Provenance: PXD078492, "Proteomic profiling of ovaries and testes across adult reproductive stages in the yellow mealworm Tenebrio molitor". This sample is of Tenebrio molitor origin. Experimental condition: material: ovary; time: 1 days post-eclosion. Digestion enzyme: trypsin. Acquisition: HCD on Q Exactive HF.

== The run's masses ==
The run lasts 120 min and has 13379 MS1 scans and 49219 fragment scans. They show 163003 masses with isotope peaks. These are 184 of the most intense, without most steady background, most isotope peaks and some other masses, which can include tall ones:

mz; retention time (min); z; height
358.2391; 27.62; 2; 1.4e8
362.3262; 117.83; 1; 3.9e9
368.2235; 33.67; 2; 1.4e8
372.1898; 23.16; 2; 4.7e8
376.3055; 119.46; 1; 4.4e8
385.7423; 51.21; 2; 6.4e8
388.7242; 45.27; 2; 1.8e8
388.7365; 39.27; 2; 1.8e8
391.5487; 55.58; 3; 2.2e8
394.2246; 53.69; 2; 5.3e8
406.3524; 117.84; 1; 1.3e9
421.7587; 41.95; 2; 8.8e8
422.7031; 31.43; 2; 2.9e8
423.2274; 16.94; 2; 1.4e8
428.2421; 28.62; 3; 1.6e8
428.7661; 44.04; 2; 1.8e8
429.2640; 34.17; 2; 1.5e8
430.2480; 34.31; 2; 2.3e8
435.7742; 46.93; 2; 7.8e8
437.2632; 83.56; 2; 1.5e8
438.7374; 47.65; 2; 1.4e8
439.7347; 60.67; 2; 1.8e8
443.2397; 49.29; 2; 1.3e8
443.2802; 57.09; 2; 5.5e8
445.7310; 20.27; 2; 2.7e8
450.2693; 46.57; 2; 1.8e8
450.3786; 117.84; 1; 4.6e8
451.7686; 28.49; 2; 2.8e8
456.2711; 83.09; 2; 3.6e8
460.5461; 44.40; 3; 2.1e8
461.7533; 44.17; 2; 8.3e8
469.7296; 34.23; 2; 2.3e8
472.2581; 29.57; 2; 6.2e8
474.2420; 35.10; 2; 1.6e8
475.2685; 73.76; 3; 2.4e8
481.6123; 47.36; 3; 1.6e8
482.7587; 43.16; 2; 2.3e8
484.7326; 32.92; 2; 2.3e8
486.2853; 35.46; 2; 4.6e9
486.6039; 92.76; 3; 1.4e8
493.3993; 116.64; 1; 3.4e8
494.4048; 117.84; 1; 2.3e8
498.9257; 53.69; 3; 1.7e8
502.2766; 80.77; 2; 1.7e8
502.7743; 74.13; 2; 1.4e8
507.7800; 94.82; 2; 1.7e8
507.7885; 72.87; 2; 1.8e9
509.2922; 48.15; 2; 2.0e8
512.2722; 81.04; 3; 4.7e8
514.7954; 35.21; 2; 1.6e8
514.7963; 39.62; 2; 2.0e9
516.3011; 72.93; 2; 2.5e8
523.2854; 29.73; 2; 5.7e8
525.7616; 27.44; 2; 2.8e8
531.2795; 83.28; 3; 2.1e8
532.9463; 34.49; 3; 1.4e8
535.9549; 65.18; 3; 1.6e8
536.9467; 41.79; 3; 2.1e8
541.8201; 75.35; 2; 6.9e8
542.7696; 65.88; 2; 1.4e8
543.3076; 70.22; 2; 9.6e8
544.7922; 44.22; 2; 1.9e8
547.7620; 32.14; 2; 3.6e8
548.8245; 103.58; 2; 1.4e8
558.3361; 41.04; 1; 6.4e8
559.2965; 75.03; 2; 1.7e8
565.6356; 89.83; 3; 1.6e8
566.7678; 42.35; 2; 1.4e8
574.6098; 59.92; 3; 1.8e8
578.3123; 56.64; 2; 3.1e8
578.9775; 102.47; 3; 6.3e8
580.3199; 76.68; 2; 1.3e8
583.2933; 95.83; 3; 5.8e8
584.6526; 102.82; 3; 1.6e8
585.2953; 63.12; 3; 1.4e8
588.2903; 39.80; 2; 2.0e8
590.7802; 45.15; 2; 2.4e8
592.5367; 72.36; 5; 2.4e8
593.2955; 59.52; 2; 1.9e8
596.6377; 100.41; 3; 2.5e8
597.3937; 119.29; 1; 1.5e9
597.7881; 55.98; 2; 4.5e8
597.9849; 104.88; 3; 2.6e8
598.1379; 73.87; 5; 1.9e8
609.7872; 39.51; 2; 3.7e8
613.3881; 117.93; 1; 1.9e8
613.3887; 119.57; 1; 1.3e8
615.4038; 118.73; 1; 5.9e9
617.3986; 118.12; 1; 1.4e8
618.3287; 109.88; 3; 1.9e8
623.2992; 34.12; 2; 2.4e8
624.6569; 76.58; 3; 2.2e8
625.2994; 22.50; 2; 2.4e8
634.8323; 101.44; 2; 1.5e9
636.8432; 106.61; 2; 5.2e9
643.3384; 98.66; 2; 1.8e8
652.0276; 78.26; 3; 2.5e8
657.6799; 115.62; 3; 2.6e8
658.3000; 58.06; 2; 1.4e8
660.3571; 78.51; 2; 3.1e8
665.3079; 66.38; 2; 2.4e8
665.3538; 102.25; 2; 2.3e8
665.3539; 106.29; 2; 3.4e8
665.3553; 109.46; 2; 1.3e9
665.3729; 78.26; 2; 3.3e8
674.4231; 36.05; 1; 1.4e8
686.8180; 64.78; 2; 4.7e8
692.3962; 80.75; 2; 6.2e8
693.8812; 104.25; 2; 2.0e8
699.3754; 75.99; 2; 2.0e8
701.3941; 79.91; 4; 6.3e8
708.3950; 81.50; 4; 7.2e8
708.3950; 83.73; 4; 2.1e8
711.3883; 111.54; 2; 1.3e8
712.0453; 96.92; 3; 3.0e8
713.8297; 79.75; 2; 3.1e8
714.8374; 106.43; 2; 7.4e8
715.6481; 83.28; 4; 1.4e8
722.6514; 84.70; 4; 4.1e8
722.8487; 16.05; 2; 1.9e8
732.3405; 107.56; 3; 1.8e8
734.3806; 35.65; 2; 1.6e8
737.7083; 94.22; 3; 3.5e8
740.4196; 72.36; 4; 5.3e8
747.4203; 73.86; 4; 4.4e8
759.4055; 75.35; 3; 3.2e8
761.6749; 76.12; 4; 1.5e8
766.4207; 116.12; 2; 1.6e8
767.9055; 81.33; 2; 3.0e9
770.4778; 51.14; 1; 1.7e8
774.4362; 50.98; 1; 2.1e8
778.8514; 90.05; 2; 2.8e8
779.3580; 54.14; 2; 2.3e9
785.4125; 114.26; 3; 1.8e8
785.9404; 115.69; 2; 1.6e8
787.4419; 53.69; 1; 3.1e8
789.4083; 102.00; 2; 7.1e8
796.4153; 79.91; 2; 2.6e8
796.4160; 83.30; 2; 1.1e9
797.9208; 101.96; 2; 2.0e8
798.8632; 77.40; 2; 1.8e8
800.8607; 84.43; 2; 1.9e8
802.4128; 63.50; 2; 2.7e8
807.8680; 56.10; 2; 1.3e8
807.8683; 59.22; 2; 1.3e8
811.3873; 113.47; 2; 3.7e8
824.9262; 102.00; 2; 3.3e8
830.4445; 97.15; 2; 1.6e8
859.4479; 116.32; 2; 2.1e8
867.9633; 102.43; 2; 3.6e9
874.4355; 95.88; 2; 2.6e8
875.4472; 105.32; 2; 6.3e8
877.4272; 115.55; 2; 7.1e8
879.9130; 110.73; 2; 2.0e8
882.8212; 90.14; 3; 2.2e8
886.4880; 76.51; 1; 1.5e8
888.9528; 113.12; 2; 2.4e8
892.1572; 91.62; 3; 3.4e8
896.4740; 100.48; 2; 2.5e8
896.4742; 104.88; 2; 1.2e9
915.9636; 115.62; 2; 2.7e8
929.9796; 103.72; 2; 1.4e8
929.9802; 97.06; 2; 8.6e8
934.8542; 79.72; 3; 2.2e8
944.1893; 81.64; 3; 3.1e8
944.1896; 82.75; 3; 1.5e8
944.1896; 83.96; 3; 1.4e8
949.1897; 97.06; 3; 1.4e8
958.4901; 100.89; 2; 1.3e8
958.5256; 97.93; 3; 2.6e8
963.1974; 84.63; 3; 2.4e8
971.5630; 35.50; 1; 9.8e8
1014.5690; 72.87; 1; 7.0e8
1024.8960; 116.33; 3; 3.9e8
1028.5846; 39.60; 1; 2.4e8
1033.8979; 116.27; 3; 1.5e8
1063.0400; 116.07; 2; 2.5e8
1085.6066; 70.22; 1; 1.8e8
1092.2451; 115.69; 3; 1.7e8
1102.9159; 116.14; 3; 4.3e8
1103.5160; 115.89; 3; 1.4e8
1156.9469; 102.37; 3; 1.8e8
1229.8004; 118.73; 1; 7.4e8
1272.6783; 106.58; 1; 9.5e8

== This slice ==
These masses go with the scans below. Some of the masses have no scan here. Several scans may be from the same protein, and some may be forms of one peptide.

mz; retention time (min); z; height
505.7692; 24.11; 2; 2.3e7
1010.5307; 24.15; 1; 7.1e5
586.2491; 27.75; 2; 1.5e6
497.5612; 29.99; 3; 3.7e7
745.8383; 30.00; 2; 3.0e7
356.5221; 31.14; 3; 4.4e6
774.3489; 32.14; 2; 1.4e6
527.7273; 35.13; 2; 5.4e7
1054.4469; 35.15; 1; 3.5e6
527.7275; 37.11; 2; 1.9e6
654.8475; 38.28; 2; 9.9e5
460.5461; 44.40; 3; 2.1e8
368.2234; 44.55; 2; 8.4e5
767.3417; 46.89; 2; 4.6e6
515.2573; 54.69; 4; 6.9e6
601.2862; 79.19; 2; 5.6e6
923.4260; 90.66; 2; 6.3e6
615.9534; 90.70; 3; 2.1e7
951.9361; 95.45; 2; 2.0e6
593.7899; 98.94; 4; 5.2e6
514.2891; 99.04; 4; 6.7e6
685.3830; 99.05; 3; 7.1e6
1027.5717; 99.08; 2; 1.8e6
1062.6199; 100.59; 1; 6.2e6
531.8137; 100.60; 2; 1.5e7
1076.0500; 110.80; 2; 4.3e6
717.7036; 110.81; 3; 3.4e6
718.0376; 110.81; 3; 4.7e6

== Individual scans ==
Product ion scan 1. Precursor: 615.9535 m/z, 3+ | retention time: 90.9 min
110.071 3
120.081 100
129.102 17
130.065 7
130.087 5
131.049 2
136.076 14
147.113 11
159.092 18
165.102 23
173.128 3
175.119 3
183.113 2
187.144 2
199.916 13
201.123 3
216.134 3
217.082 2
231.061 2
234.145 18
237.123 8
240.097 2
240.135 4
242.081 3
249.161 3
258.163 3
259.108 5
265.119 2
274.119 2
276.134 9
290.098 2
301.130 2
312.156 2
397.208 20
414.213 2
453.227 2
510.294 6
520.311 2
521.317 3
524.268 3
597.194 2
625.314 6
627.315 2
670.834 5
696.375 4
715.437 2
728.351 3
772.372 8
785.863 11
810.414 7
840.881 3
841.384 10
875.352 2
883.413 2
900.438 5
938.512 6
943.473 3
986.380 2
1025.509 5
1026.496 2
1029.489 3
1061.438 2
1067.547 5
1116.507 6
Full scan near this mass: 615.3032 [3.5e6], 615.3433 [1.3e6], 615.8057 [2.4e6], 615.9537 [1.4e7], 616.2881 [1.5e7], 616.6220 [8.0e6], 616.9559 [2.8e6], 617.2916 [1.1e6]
Plausible peptides:
1. FQDDSWEKNWIYSK (99%)
Peak assignments:
mz,ion
120.081,Imm-F
397.208,y3
234.145,y2
159.092,Imm-W
129.102,y1-H2O
136.076,Imm-Y
785.863,y12 2+
147.113,y1
276.134,b2
810.414,y6
510.294,y4
938.512,y7
670.834,y10 2+
259.108,b2-NH3
130.087,y1-NH3
1067.547,y8
696.375,y5
216.134,y2-H2O
728.351,y11 2+
840.881,y13-H2O 2+
414.213,internal-NWI
627.315,y9 2+
301.130,internal-NW
231.061,internal-DD
274.119,internal-SW

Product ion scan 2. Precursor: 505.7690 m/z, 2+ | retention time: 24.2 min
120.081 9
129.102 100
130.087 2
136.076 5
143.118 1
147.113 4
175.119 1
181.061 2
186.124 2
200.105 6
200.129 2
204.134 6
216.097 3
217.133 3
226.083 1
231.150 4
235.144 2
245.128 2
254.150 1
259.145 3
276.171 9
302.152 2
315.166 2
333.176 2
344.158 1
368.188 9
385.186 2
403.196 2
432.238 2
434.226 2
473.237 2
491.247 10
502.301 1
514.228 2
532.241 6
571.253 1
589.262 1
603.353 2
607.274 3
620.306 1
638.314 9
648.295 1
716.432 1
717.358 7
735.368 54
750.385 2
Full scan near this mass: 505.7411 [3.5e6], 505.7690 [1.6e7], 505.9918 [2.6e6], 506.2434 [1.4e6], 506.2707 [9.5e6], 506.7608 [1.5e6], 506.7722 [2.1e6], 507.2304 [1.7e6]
Plausible peptides:
1. FKPFGTEGK (99%)
Peak assignments:
mz,ion
129.102,y1-H2O
735.368,y7
491.247,y5
368.188,y7 2+
638.314,y6
120.081,Imm-F
276.171,b2
717.358,y7-H2O
204.134,y2
532.241,internal-PFGTE
147.113,y1
217.133,internal-PF-CO
259.145,b2-NH3
130.087,y1-NH3
333.176,y3
245.128,internal-PF
434.226,y4
403.196,internal-PFGT
302.152,internal-PFG
432.238,y8 2+
315.166,y3-H2O
186.124,y2-H2O
473.237,y5-H2O
589.262,internal-PFGTEG
620.306,y6-H2O

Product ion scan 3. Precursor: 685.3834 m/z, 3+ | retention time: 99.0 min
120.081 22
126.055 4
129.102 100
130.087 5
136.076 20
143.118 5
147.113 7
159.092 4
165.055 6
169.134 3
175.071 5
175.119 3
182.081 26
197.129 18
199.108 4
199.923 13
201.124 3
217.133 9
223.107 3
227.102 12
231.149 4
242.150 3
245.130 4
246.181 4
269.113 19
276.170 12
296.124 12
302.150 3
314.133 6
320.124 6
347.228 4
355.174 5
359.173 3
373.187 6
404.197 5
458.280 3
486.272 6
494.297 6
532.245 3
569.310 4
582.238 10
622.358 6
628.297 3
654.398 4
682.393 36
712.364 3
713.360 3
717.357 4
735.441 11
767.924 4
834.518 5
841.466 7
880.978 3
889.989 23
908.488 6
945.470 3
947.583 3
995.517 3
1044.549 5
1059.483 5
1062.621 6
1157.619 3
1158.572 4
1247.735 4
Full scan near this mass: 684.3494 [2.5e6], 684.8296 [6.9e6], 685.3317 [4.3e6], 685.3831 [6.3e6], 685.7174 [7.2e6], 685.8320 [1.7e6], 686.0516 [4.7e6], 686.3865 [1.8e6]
Against scan 2, this peptide measures about 1043.60 Da heavier. Shared peaks include that scan's b2 and y1. Moved by the same mass, divided by the ion's charge: scan 2's y2 to 1247.735 (y11 here), y7 2+ to 889.989 (y16 2+ here).
Plausible peptides:
1. FKPFGTEGKDLVIQFTVK (99%)
Peak assignments:
mz,ion
129.102,y1-H2O
889.989,y16 2+
120.081,Imm-F
276.170,b2
735.441,y6
147.113,y1
841.466,y15 2+
622.358,y5
494.297,y4
1062.621,y9
834.518,y7
130.087,y1-NH3
767.924,y14 2+
347.228,y3
1247.735,y11
246.181,y2
302.150,internal-PFG
880.978,y16-H2O 2+
947.583,y8

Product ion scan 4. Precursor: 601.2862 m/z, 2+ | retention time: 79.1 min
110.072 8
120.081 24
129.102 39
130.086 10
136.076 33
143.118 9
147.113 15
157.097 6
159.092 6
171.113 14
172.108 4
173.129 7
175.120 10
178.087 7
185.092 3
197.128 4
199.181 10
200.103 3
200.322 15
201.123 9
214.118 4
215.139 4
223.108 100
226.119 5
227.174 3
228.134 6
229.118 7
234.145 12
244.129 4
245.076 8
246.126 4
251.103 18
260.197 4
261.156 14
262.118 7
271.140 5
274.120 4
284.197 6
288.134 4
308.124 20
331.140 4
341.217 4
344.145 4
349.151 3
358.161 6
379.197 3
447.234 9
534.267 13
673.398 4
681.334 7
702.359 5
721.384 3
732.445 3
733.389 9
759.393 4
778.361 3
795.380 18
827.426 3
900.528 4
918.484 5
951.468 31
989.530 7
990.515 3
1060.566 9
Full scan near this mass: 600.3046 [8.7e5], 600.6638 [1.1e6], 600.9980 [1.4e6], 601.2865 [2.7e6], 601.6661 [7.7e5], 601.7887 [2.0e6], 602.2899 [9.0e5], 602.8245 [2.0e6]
Plausible peptides:
1. SYGVNFSWNK (99%)
Peak assignments:
mz,ion
223.108,a2
129.102,y1-H2O
136.076,Imm-Y
951.468,y8
120.081,Imm-F
308.124,b3
251.103,b2
795.380,y6
147.113,y1
261.156,y2
534.267,y4
130.086,y1-NH3
447.234,y3
681.334,y5
262.118,internal-NF
157.097,internal-GV
159.092,Imm-W
271.140,internal-GVN
244.129,y2-NH3
274.120,internal-SW
246.126,internal-SW-CO
214.118,internal-VN
331.140,internal-NFS-H2O
349.151,internal-NFS

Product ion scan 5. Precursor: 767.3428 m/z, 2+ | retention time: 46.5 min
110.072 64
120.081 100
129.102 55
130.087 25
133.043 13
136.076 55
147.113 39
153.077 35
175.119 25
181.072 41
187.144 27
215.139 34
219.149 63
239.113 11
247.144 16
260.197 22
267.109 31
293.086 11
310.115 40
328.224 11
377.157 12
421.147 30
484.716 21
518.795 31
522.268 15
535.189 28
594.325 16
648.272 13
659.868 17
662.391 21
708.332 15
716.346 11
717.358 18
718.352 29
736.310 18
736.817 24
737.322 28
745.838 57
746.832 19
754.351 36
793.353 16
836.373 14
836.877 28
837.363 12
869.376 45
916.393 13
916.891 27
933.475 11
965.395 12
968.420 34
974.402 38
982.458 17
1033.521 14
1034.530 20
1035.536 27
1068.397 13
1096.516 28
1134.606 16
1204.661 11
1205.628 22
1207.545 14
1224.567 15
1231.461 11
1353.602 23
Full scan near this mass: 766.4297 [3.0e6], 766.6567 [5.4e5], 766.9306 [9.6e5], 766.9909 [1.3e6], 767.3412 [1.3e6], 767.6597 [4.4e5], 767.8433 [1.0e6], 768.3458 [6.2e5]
Plausible peptides:
1. [Carbamyl]-HEQNIDC[Carbamidomethyl]GGGYIK (90%)
Peak assignments:
mz,ion
110.072,Imm-H
129.102,y1-H2O
136.076,Imm-Y
869.376,y8
181.072,b1
310.115,b2
147.113,y1
754.351,y7
153.077,a1
421.147,b3-NH3
737.322,y7-NH3
1096.516,y10
535.189,b4-NH3
130.087,y1-NH3
1353.602,y12
260.197,y2
982.458,y9
594.325,y6
1224.567,y11
1207.545,y11-NH3
133.043,Imm-C(cam)
648.272,b5-NH3

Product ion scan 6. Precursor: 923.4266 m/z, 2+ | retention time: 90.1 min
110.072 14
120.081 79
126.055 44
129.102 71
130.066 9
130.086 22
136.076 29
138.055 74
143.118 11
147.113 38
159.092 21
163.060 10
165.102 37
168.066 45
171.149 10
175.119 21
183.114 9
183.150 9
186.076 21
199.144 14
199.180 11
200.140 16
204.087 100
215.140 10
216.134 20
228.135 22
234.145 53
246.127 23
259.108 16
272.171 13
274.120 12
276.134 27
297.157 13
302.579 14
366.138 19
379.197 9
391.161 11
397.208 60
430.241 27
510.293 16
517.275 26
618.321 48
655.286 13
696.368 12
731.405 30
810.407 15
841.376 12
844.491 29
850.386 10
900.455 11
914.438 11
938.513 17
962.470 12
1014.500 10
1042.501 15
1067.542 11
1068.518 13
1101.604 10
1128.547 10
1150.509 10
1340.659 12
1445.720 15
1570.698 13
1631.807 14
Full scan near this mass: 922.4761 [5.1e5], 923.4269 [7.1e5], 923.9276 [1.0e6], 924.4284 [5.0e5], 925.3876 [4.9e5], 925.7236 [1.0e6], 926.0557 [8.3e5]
The same neutral mass as scan 1, in a different charge state. Shared peaks include that scan's y1, y2, y3, y4, y5, y6, y7 and y8.
Plausible peptides:
1. FQDDSWEKNWIYSK (99%)
Peak assignments:
mz,ion
120.081,Imm-F
129.102,y1-H2O
397.208,y3
234.145,y2
618.321,y9-H2O 2+
147.113,y1
136.076,Imm-Y
276.134,b2
130.086,y1-NH3
159.092,Imm-W
216.134,y2-H2O
938.513,y7
259.108,b2-NH3
510.293,y4
810.407,y6
1570.698,y12
1340.659,y10
696.368,y5
841.376,b13-H2O 2+
1067.542,y8
391.161,b3
379.197,y3-H2O

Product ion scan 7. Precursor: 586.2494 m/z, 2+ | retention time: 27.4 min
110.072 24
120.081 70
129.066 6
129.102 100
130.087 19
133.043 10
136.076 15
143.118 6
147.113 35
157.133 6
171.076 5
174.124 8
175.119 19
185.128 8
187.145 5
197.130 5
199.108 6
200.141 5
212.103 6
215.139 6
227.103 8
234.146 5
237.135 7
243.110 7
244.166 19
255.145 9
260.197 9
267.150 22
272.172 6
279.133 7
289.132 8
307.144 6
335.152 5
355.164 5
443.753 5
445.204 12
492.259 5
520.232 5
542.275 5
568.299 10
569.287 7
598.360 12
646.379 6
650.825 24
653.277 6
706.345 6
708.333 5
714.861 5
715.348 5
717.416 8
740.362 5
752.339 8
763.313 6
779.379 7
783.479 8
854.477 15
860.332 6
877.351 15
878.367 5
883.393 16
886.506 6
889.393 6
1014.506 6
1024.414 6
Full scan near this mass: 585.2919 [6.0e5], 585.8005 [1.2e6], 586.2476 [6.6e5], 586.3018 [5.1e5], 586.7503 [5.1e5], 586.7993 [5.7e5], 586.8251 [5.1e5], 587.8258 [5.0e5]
Plausible peptides:
1. FFNNEEEDK (99%)
Peak assignments:
mz,ion
129.102,y1-H2O
120.081,Imm-F
147.113,y1
267.150,a2
130.087,y1-NH3
877.351,y7
1024.414,y8
763.313,y6
860.332,y7-NH3
520.232,y4

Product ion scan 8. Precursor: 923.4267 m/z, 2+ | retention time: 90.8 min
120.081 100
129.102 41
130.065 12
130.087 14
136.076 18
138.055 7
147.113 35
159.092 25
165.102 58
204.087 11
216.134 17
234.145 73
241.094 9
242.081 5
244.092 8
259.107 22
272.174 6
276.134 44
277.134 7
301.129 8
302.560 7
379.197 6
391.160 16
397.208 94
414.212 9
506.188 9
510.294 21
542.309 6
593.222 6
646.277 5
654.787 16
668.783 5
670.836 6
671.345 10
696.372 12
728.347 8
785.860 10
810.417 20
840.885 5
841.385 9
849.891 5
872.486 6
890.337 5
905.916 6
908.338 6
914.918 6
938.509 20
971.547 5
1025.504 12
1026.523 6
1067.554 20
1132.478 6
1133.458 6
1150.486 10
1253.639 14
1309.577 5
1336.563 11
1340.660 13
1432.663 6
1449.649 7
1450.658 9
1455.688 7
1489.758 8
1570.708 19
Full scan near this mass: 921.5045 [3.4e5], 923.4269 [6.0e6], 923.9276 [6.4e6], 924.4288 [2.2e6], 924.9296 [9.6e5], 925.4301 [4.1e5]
Same neutral mass as scan 1, at another charge and at about the same time. The peaks in common include that scan's y4, y5, y6, y7, y8, y10 2+, y11 2+ and y12 2+.
Plausible peptides:
1. FQDDSWEKNWIYSK (99%)
Peak assignments:
mz,ion
120.081,Imm-F
397.208,y3
234.145,y2
276.134,b2
129.102,y1-H2O
147.113,y1
159.092,Imm-W
259.107,b2-NH3
510.294,y4
810.417,y6
1067.554,y8
938.509,y7
1570.708,y12
136.076,Imm-Y
216.134,y2-H2O
391.160,b3
130.087,y1-NH3
1253.639,y9
1340.660,y10
696.372,y5
1336.563,b10
785.860,y12 2+
1150.486,b9
506.188,b4
841.385,y13-NH3 2+
1450.658,b11 13C
414.212,internal-NWI
301.129,internal-NW
244.092,internal-QD
728.347,y11 2+
1449.649,b11
1455.688,y11
908.338,b7
379.197,y3-H2O
1133.458,b9-NH3
670.836,y10 2+
593.222,b5
542.309,internal-KNWI
1132.478,b9-H2O
914.918,precursor-NH3 2+
840.885,y13-H2O 2+
849.891,y13 2+
890.337,b7-H2O
668.783,b10 2+

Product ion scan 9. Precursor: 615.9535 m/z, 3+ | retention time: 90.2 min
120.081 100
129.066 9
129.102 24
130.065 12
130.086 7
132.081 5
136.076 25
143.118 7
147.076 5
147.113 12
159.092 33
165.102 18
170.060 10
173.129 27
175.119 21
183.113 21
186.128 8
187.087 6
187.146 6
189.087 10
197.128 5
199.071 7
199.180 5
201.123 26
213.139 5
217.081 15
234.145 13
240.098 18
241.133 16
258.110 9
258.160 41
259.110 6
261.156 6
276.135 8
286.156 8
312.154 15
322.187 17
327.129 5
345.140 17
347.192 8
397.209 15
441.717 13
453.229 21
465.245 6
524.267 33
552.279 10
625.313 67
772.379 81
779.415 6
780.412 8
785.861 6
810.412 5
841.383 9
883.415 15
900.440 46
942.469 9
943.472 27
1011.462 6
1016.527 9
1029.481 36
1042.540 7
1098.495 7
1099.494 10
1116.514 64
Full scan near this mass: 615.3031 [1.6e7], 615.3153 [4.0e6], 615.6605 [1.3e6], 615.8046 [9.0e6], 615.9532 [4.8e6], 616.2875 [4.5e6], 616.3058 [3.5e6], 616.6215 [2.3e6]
The same precursor as scan 1. Recurring here: that scan's b2, y1, y2, y3, y6 and y12 2+.
Plausible peptides:
1. FQDDSWEKNWIYSK (90%)
Peak assignments:
mz,ion
120.081,Imm-F
159.092,Imm-W
136.076,Imm-Y
129.102,y1-H2O
397.209,y3
234.145,y2
147.113,y1
276.135,b2
130.086,y1-NH3
785.861,y12 2+
259.110,b2-NH3
810.412,y6

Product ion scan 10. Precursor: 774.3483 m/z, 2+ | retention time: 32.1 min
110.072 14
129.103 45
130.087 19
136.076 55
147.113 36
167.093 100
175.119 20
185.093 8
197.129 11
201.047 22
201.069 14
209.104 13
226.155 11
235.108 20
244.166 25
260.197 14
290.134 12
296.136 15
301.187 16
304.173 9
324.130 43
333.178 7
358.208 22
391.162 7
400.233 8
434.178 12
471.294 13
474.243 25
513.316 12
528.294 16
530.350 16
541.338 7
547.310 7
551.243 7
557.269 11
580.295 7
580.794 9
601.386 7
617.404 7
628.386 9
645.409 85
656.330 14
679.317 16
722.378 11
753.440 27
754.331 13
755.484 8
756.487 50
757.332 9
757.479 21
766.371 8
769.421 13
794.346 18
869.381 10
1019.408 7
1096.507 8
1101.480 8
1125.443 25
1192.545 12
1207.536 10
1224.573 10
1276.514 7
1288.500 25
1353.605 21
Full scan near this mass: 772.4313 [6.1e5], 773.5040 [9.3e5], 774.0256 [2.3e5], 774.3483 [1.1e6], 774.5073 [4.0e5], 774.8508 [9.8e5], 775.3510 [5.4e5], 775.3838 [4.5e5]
Relative to scan 5, this peptide measures about 14.01 Da heavier. The peaks in common include that scan's y1, y2, y8, y10, y11 and y12. Shifted by that mass: that scan's b2 to 324.130.
Plausible peptides:
1. H[Carbamidomethyl]EQNIDC[Carbamidomethyl]GGGYIK (50%)
2. [Carbamidomethyl]-HEQNIDC[Carbamidomethyl]GGGYIK (35%)
3. HE[Carbamidomethyl]QNIDC[Carbamidomethyl]GGGYIK (5%)
Peak assignments under the best match:
mz,ion
167.093,a1
136.076,Imm-Y
129.103,y1-H2O
324.130,b2
147.113,y1
1125.443,b10
1288.500,b11
1353.605,y12
130.087,y1-NH3
794.346,b6
679.317,b5
296.136,a2
110.072,Imm-H
260.197,y2
434.178,b3-H2O
869.381,y8
1224.573,y11
1207.536,y11-NH3
1096.507,y10

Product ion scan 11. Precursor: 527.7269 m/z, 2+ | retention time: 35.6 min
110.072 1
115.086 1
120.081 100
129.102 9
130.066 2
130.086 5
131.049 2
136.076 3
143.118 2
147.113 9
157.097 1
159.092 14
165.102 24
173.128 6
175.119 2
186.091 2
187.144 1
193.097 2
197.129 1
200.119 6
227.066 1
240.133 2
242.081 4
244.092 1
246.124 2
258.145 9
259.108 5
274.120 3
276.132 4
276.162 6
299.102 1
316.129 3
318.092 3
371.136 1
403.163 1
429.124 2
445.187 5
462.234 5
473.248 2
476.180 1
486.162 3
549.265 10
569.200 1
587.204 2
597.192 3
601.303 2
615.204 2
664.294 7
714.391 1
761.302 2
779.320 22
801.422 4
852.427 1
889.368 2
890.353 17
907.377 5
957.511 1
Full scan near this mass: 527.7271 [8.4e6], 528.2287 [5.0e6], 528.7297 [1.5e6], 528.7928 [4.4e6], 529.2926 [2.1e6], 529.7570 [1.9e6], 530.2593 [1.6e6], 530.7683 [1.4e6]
Compared with scan 6, this peptide measures about 791.40 Da lighter. Shared peaks include scan 6's b2 and y1. Shifted by that mass: that scan's y10 to 549.265 (y4 here).
Plausible peptides:
1. FQDDSWEK (99%)
Peak assignments:
mz,ion
120.081,Imm-F
779.320,y6
890.353,y7-NH3
159.092,Imm-W
549.265,y4
129.102,y1-H2O
147.113,y1
258.145,y2-H2O
664.294,y5
259.108,b2-NH3
130.086,y1-NH3
462.234,y3
445.187,y7-H2O 2+
907.377,y7
276.132,b2
318.092,internal-DDS
316.129,internal-WE
274.120,internal-SW
889.368,y7-H2O
246.124,internal-SW-CO
403.163,internal-SWE
244.092,internal-QD

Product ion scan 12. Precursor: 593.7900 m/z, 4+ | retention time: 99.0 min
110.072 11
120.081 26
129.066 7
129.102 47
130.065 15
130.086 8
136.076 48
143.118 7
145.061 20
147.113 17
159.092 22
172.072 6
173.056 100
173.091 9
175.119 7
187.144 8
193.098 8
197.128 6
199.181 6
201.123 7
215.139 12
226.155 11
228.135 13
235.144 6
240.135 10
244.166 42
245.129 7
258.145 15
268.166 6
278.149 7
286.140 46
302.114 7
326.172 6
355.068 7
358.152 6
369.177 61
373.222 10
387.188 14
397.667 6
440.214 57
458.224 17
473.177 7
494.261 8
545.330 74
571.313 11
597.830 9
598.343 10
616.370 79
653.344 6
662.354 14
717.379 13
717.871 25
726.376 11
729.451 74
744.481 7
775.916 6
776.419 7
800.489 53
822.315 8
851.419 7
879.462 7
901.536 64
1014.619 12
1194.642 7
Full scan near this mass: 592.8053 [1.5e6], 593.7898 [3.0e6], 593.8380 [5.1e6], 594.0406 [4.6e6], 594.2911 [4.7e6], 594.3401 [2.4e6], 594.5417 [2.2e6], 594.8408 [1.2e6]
Plausible peptides:
1. NGWDWYVQESSFEKPFKPK (99%)
Peak assignments:
mz,ion
136.076,Imm-Y
129.102,y1-H2O
244.166,y2
120.081,Imm-F
717.871,y12-NH3 2+
159.092,Imm-W
147.113,y1
662.354,y11 2+
717.379,y12-H2O 2+
726.376,y12 2+
226.155,y2-H2O
373.222,internal-KPF
597.830,y10 2+
130.086,y1-NH3
822.315,b6
473.177,b4
1194.642,y10
744.481,y6
776.419,y13 2+ 13C
358.152,b3
653.344,y11-H2O 2+
775.916,y13 2+
172.072,b2

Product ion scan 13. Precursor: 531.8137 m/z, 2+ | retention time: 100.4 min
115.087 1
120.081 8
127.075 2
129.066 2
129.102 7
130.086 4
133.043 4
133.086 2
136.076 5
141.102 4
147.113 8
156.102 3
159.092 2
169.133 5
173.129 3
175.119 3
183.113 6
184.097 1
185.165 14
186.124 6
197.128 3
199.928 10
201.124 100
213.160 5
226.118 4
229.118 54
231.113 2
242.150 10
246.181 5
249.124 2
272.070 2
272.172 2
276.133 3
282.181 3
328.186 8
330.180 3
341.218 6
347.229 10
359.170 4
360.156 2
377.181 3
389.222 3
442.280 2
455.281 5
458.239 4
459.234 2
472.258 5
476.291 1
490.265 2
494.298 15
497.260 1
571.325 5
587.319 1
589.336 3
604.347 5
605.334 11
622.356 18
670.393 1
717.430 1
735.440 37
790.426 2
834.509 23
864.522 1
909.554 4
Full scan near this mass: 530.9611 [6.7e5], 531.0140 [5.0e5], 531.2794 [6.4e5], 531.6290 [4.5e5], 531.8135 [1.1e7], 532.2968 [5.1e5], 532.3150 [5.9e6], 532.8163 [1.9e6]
Compared with scan 3, the neutral mass is about 991.52 Da lighter. Recurring here: scan 3's y1, y2, y3, y4, y5, y6 and y7.
Plausible peptides:
1. DLVIQFTVK (99%)
Peak assignments:
mz,ion
201.124,a2
229.118,b2
735.440,y6
834.509,y7
622.356,y5
494.298,y4
185.165,internal-LV-CO
605.334,y5-NH3
347.229,y3
242.150,internal-IQ
120.081,Imm-F
147.113,y1
328.186,b3
129.102,y1-H2O
341.218,internal-VIQ
604.347,y5-H2O
246.181,y2
213.160,internal-LV
359.170,internal-QFT-H2O
130.086,y1-NH3
276.133,internal-QF
377.181,internal-QFT
231.113,internal-FT-H2O
490.265,internal-IQFT
249.124,internal-FT
717.430,y6-H2O
476.291,y4-H2O

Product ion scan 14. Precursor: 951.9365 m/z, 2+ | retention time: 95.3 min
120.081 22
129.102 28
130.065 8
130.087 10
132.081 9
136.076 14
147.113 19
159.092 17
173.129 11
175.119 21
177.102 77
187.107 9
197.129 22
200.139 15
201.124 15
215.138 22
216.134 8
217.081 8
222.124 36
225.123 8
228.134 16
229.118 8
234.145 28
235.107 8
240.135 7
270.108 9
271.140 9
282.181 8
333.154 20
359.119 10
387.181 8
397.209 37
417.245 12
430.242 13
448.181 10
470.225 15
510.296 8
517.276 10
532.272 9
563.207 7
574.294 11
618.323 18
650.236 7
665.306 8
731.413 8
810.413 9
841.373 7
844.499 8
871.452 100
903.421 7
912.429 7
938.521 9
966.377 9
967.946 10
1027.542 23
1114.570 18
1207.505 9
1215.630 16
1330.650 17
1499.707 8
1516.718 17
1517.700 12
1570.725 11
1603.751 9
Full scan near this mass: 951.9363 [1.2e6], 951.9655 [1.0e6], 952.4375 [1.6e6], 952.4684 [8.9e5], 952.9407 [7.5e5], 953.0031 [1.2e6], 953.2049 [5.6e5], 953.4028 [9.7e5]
Relative to scan 8, this peptide measures about 57.02 Da heavier. Shared peaks include scan 8's y1, y2, y3, y4, y6, y7 and y12. Moved by the same mass: scan 8's b2 to 333.154, b3 to 448.181, b4 to 563.207, b5 to 650.236, b9 to 1207.505.
Plausible peptides:
1. [Carbamidomethyl]-FQDDSWEKNWIYSK (70%)
Peak assignments:
mz,ion
177.102,a1
397.209,y3
129.102,y1-H2O
234.145,y2
120.081,Imm-F
333.154,b2
147.113,y1
618.323,y9-H2O 2+
159.092,Imm-W
136.076,Imm-Y
1570.725,y12
448.181,b3
130.087,y1-NH3
359.119,internal-QDD
938.521,y7
810.413,y6
1207.505,b9
510.296,y4
216.134,y2-H2O
650.236,b5
563.207,b4
841.373,y13-NH3 2+

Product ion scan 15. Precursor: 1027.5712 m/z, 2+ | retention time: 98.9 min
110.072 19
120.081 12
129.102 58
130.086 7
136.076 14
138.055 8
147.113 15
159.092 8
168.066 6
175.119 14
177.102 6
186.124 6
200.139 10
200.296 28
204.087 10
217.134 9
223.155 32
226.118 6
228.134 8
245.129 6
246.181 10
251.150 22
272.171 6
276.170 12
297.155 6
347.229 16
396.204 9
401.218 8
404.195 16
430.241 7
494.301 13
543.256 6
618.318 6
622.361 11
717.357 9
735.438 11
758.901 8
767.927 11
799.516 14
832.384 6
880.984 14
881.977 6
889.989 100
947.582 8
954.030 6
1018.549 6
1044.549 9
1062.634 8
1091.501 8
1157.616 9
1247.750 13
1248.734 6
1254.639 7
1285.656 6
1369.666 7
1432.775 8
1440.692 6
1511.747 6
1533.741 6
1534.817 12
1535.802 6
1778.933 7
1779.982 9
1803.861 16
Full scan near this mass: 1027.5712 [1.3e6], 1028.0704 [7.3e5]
Same neutral mass as scan 3, at another charge and at about the same time. Shared peaks include scan 3's y4, y5, y6, y8, y9, y11, y14 2+ and y16 2+.
Plausible peptides:
1. FKPFGTEGKDLVIQFTVK (99%)
Peak assignments:
mz,ion
889.989,y16 2+
129.102,y1-H2O
347.229,y3
147.113,y1
880.984,y16-H2O 2+
494.301,y4
1247.750,y11
120.081,Imm-F
276.170,b2
1534.817,y14
767.927,y14 2+
735.438,y6
622.361,y5
246.181,y2
1062.634,y9
1432.775,b13
947.582,y8
130.086,y1-NH3
954.030,y17 2+
1018.549,precursor-H2O 2+

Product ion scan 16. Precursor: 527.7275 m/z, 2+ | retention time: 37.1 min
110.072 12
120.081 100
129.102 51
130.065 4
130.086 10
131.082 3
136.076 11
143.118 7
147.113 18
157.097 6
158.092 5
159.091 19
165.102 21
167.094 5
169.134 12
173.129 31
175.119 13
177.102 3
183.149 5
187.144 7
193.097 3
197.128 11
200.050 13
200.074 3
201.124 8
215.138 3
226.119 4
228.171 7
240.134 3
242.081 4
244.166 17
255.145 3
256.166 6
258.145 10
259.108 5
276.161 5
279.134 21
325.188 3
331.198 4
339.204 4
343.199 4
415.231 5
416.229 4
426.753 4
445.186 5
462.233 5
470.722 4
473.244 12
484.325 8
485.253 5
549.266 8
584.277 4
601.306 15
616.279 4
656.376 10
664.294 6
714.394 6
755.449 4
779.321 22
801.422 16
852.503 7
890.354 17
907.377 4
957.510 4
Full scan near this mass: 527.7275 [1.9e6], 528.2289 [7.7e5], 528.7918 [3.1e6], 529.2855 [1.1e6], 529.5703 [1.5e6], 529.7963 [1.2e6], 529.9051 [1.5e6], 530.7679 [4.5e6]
Same precursor as scan 11, but 2 min later. Shared peaks include scan 11's y1, y3, y4, y5, y6 and y7.
Plausible peptides:
1. FQDDSWEK (99%)
Peak assignments:
mz,ion
120.081,Imm-F
129.102,y1-H2O
779.321,y6
159.091,Imm-W
147.113,y1
890.354,y7-NH3
130.086,y1-NH3
258.145,y2-H2O
549.266,y4
664.294,y5
462.233,y3
445.186,y7-H2O 2+
259.108,b2-NH3
907.377,y7

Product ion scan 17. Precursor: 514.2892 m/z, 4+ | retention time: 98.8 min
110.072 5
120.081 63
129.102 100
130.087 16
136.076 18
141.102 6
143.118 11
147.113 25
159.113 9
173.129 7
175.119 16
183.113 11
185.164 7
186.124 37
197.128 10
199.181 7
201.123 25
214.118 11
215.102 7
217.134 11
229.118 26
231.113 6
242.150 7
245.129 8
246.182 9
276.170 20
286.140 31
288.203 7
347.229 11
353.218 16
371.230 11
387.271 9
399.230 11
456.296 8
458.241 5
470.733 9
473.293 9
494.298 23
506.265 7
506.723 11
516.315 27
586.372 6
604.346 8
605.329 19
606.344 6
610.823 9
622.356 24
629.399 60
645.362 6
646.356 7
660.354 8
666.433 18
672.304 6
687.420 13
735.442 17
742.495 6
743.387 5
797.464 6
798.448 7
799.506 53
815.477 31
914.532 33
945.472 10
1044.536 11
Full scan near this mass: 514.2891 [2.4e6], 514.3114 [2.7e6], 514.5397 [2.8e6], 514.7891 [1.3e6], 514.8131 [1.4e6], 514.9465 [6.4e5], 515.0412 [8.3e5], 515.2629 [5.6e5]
The same neutral mass as scan 15, in a different charge state and at about the same time. Recurring here: scan 15's b2, y1, y2, y3, y4, y5 and y6.
Plausible peptides:
1. FKPFGTEGKDLVIQFTVK (90%)
Peak assignments:
mz,ion
129.102,y1-H2O
120.081,Imm-F
147.113,y1
622.356,y5
494.298,y4
276.170,b2
605.329,y5-NH3
735.442,y6
130.087,y1-NH3
347.229,y3
610.823,b11 2+
246.182,y2
604.346,y5-H2O
660.354,b12 2+
Likely interfering peptide: LDGLLEVIR, 2+, precursor 514.31. Ions: y1 175.119, b2 229.118, b3 286.140, y2 288.203, y3 387.271, y4 516.315, y5 629.399, y7 799.506, y8 914.532

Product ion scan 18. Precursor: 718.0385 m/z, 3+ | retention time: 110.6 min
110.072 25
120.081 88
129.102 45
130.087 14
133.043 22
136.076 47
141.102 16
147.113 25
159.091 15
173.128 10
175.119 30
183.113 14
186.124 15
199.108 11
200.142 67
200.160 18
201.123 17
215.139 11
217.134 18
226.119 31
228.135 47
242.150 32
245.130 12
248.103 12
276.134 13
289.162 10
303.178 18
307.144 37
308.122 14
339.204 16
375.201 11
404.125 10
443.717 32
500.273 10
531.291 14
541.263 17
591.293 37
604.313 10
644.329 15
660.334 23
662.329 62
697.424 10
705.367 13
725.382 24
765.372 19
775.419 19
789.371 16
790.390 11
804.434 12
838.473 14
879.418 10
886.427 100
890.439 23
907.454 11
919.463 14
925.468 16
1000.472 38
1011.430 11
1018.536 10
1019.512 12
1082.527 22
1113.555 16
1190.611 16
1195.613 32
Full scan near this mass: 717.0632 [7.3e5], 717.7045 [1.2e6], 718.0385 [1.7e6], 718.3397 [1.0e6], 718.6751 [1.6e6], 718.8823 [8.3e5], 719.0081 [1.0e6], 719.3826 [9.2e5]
Plausible peptides:
1. EAPQISDLALLNPEEVEQR via the M+1 peak (99%)
Peak assignments:
mz,ion
886.427,y7
1000.472,y8
443.717,y7 2+
175.119,y1
660.334,y5
303.178,y2
541.263,internal-PQISD
339.204,internal-PQI
925.468,b9
1113.555,y9
789.371,y6
531.291,y4
907.454,b9-H2O

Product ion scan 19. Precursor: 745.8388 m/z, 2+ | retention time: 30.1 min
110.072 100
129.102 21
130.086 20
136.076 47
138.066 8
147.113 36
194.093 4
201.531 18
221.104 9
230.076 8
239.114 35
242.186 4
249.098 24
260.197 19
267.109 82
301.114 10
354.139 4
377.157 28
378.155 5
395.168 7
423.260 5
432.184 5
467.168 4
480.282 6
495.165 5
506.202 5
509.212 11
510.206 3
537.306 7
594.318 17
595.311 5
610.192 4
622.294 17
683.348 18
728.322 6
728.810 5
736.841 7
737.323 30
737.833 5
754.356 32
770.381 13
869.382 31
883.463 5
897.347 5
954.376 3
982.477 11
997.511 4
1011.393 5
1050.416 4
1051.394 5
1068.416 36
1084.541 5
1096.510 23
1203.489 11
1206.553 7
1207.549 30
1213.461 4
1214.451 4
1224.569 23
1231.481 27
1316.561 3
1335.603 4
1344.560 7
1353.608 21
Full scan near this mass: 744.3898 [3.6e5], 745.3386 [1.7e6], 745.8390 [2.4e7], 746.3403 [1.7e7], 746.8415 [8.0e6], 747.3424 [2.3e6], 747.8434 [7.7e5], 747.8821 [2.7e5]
Against scan 5, this peptide measures about 43.01 Da lighter. Recurring here: that scan's y1, y2, y7, y8, y10, y11 and y12. Moved by the same mass: that scan's b2 to 267.109.
Plausible peptides:
1. HEQNIDC[Carbamidomethyl]GGGYIK (99%)
Peak assignments:
mz,ion
110.072,Imm-H
267.109,b2
136.076,Imm-Y
1068.416,b10
147.113,y1
239.114,a2
754.356,y7
869.382,y8
1207.549,y11-NH3
737.323,b6
377.157,b3-H2O
1231.481,b11
249.098,b2-H2O
1096.510,y10
1224.569,y11
129.102,y1-H2O
1353.608,y12
130.086,y1-NH3
260.197,y2
622.294,b5
1203.489,a11
509.212,b4
1206.553,y11-H2O
537.306,y5
395.168,b3
1344.560,b12
480.282,y4
897.347,b7
1011.393,b9
1051.394,b10-NH3
506.202,b9 2+
423.260,y3
1214.451,b11-NH3
242.186,y2-H2O
1213.461,b11-H2O
1335.603,y12-H2O
954.376,b8
1316.561,a12

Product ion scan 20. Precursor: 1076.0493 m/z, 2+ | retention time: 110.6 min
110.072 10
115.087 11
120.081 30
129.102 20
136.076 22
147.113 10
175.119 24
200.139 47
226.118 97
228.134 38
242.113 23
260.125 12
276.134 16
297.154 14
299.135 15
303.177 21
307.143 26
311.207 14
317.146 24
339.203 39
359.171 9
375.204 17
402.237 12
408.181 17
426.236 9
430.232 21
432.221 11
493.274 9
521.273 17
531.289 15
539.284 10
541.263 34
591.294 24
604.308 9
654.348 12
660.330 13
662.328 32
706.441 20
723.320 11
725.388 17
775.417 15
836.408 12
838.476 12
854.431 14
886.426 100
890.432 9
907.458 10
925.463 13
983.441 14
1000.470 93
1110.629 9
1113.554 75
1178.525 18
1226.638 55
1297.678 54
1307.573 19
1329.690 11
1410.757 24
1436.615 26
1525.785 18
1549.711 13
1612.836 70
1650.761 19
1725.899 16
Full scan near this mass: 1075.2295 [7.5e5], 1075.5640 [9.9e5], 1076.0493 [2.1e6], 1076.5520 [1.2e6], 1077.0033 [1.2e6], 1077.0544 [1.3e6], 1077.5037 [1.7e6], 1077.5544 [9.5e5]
Plausible peptides:
1. EAPQISDLALLNPEEVEQR (99%)
Peak assignments:
mz,ion
886.426,y7
226.118,internal-PQ
1000.470,y8
1113.554,y9
1612.836,y14
1226.638,y10
1297.678,y11
200.139,internal-LN-CO
339.203,internal-PQI
228.134,internal-LN
541.263,internal-PQISD
175.119,y1
1410.757,y12
303.177,y2
1525.785,y13
521.273,b5-H2O
1725.899,y15
531.289,y4
297.154,internal-APQ
983.441,y8-NH3
854.431,b8
660.330,y5
925.463,b9
654.348,internal-PQISDL
836.408,b8-H2O
432.221,y3
907.458,b9-H2O
539.284,b5
426.236,internal-PQIS

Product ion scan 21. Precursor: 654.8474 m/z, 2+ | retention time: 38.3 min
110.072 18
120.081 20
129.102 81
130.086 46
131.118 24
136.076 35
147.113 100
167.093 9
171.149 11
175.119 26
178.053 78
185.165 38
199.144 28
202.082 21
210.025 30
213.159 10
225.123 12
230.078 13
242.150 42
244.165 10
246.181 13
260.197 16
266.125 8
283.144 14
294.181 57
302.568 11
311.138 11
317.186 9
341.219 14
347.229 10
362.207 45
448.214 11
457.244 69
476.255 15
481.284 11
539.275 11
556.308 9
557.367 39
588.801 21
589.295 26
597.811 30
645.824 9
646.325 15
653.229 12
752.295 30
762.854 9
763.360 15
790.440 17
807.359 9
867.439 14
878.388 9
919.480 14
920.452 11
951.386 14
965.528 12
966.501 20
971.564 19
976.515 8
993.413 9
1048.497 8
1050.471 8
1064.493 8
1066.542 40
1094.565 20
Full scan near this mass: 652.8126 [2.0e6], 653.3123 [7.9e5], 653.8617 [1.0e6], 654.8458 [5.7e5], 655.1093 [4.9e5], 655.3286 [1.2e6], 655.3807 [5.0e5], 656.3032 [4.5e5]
Plausible peptides:
1. IQFESKEDAIK via the M+1 peak (99%)
Peak assignments:
mz,ion
147.113,y1
129.102,y1-H2O
130.086,y1-NH3
242.150,b2
1066.542,y9
597.811,y10 2+
589.295,y10-NH3 2+
588.801,y10-H2O 2+
120.081,Imm-F
790.440,y7
260.197,y2
646.325,precursor-NH3 2+ 13C
919.480,y8
225.123,b2-NH3
645.824,precursor-NH3 2+
1048.497,b9

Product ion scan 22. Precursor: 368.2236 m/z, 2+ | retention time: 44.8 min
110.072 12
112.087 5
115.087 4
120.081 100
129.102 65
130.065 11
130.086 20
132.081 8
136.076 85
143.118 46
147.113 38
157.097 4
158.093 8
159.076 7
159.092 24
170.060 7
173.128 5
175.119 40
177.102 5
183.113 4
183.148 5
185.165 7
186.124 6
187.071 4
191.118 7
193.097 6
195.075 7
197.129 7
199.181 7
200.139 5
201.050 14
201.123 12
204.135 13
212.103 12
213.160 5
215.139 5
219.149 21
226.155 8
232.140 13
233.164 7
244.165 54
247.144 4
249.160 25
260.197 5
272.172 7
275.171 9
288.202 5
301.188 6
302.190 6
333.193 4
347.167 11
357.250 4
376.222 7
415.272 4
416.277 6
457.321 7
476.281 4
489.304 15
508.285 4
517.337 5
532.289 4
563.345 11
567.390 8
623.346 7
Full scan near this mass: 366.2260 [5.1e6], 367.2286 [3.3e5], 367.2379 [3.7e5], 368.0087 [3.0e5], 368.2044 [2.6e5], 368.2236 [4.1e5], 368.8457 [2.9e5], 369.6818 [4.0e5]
Plausible peptides:
1. FVLTAGK (99%)
Peak assignments:
mz,ion
120.081,Imm-F
129.102,y1-H2O
147.113,y1
219.149,a2
130.086,y1-NH3
489.304,y5
204.135,y2
275.171,y3
376.222,y4
186.124,y2-H2O
247.144,b2

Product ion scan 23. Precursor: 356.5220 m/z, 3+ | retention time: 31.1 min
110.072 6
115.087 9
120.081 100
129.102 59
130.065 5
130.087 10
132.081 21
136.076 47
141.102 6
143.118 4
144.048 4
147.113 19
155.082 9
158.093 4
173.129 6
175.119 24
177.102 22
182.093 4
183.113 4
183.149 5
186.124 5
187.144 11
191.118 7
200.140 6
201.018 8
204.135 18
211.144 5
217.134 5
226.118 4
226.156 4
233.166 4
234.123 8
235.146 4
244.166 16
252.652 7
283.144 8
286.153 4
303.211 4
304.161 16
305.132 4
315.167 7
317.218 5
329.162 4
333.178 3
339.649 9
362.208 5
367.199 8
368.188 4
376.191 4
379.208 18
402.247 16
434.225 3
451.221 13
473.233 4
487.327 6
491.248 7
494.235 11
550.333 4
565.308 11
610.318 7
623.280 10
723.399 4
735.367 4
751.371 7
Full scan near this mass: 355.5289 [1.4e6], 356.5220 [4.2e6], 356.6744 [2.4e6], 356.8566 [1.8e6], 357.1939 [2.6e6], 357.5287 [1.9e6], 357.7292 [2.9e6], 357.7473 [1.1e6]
Relative to scan 2, this peptide measures about 57.02 Da heavier. Shared peaks include scan 2's y1, y2, y3, y4, y5 and y7.
Plausible peptides:
1. [Carbamidomethyl]-FKPFGTEGK (65%)
2. FK[Carbamidomethyl]PFGTEGK (5%)
Peak assignments under the best match:
mz,ion
120.081,Imm-F
129.102,y1-H2O
177.102,a1
147.113,y1
204.135,y2
402.247,a3
130.087,y1-NH3
315.167,y3-H2O
491.248,y5
186.124,y2-H2O
735.367,y7
158.093,b2-H2O 2+
473.233,y5-H2O
434.225,y4
333.178,y3

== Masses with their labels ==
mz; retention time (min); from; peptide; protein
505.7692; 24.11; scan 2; FKPFGTEGK; Vesicle-fusing ATPase (A0A8J6HBT9)
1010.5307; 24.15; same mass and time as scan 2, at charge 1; FKPFGTEGK; Vesicle-fusing ATPase (A0A8J6HBT9)
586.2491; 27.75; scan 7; FFNNEEEDK; Vesicle-fusing ATPase (A0A8J6HBT9)
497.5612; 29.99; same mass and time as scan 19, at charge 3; HEQNIDC[Carbamidomethyl]GGGYIK; Vesicle-fusing ATPase (A0A8J6HBT9)
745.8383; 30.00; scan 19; HEQNIDC[Carbamidomethyl]GGGYIK; Vesicle-fusing ATPase (A0A8J6HBT9)
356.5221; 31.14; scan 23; [Carbamidomethyl]-FKPFGTEGK (uncertain); Vesicle-fusing ATPase (A0A8J6HBT9), if the peptide is right
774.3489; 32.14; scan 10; H[Carbamidomethyl]EQNIDC[Carbamidomethyl]GGGYIK (site uncertain); Vesicle-fusing ATPase (A0A8J6HBT9)
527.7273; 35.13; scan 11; FQDDSWEK; Vesicle-fusing ATPase (A0A8J6HBT9)
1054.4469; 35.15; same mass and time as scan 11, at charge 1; FQDDSWEK; Vesicle-fusing ATPase (A0A8J6HBT9)
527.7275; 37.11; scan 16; FQDDSWEK; Vesicle-fusing ATPase (A0A8J6HBT9)
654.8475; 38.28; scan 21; IQFESKEDAIK via the M+1 peak; NADH dehydrogenase [ubiquinone] iron-sulfur protein 4, mitochondrial (A0A8J6HD02)
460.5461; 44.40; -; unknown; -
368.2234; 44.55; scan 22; FVLTAGK; Vesicle-fusing ATPase (A0A8J6HBT9)
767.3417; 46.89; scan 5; [Carbamyl]-HEQNIDC[Carbamidomethyl]GGGYIK; Vesicle-fusing ATPase (A0A8J6HBT9)
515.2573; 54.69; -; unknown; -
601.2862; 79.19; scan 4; SYGVNFSWNK; NADH dehydrogenase [ubiquinone] iron-sulfur protein 4, mitochondrial (A0A8J6HD02)
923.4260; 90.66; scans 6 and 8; FQDDSWEKNWIYSK; Vesicle-fusing ATPase (A0A8J6HBT9)
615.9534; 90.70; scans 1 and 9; FQDDSWEKNWIYSK; Vesicle-fusing ATPase (A0A8J6HBT9)
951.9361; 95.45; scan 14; [Carbamidomethyl]-FQDDSWEKNWIYSK (uncertain); Vesicle-fusing ATPase (A0A8J6HBT9), if the peptide is right
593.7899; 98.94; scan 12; NGWDWYVQESSFEKPFKPK; NADH dehydrogenase [ubiquinone] iron-sulfur protein 4, mitochondrial (A0A8J6HD02)
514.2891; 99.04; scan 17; FKPFGTEGKDLVIQFTVK; Vesicle-fusing ATPase (A0A8J6HBT9)
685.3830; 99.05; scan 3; FKPFGTEGKDLVIQFTVK; Vesicle-fusing ATPase (A0A8J6HBT9)
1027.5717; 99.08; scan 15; FKPFGTEGKDLVIQFTVK; Vesicle-fusing ATPase (A0A8J6HBT9)
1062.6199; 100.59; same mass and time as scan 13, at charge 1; DLVIQFTVK; Vesicle-fusing ATPase (A0A8J6HBT9)
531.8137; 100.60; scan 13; DLVIQFTVK; Vesicle-fusing ATPase (A0A8J6HBT9)
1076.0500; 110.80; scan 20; EAPQISDLALLNPEEVEQR; NADH dehydrogenase [ubiquinone] iron-sulfur protein 4, mitochondrial (A0A8J6HD02)
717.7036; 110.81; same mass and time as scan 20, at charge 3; EAPQISDLALLNPEEVEQR; NADH dehydrogenase [ubiquinone] iron-sulfur protein 4, mitochondrial (A0A8J6HD02)
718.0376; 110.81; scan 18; EAPQISDLALLNPEEVEQR via the M+1 peak; NADH dehydrogenase [ubiquinone] iron-sulfur protein 4, mitochondrial (A0A8J6HD02)

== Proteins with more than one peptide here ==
- Scans 1, 2, 3, 5, 6, 7, 8, 9, 10, 11, 13, 15, 16, 17, 19 and 22: 8 peptides of Vesicle-fusing ATPase (GEV33_010984, A0A8J6HBT9). These scans cover residues 27-40, 49-64 and 81-111 of its 942 residues. Scans 14 and 23 may belong here too.
- Scans 4, 12, 18, 20 and 21: 4 peptides of NADH dehydrogenase [ubiquinone] iron-sulfur protein 4, mitochondrial (GEV33_010395, A0A8J6HD02). These scans cover residues 98-116, 196-206 and 211-239 of its 246 residues.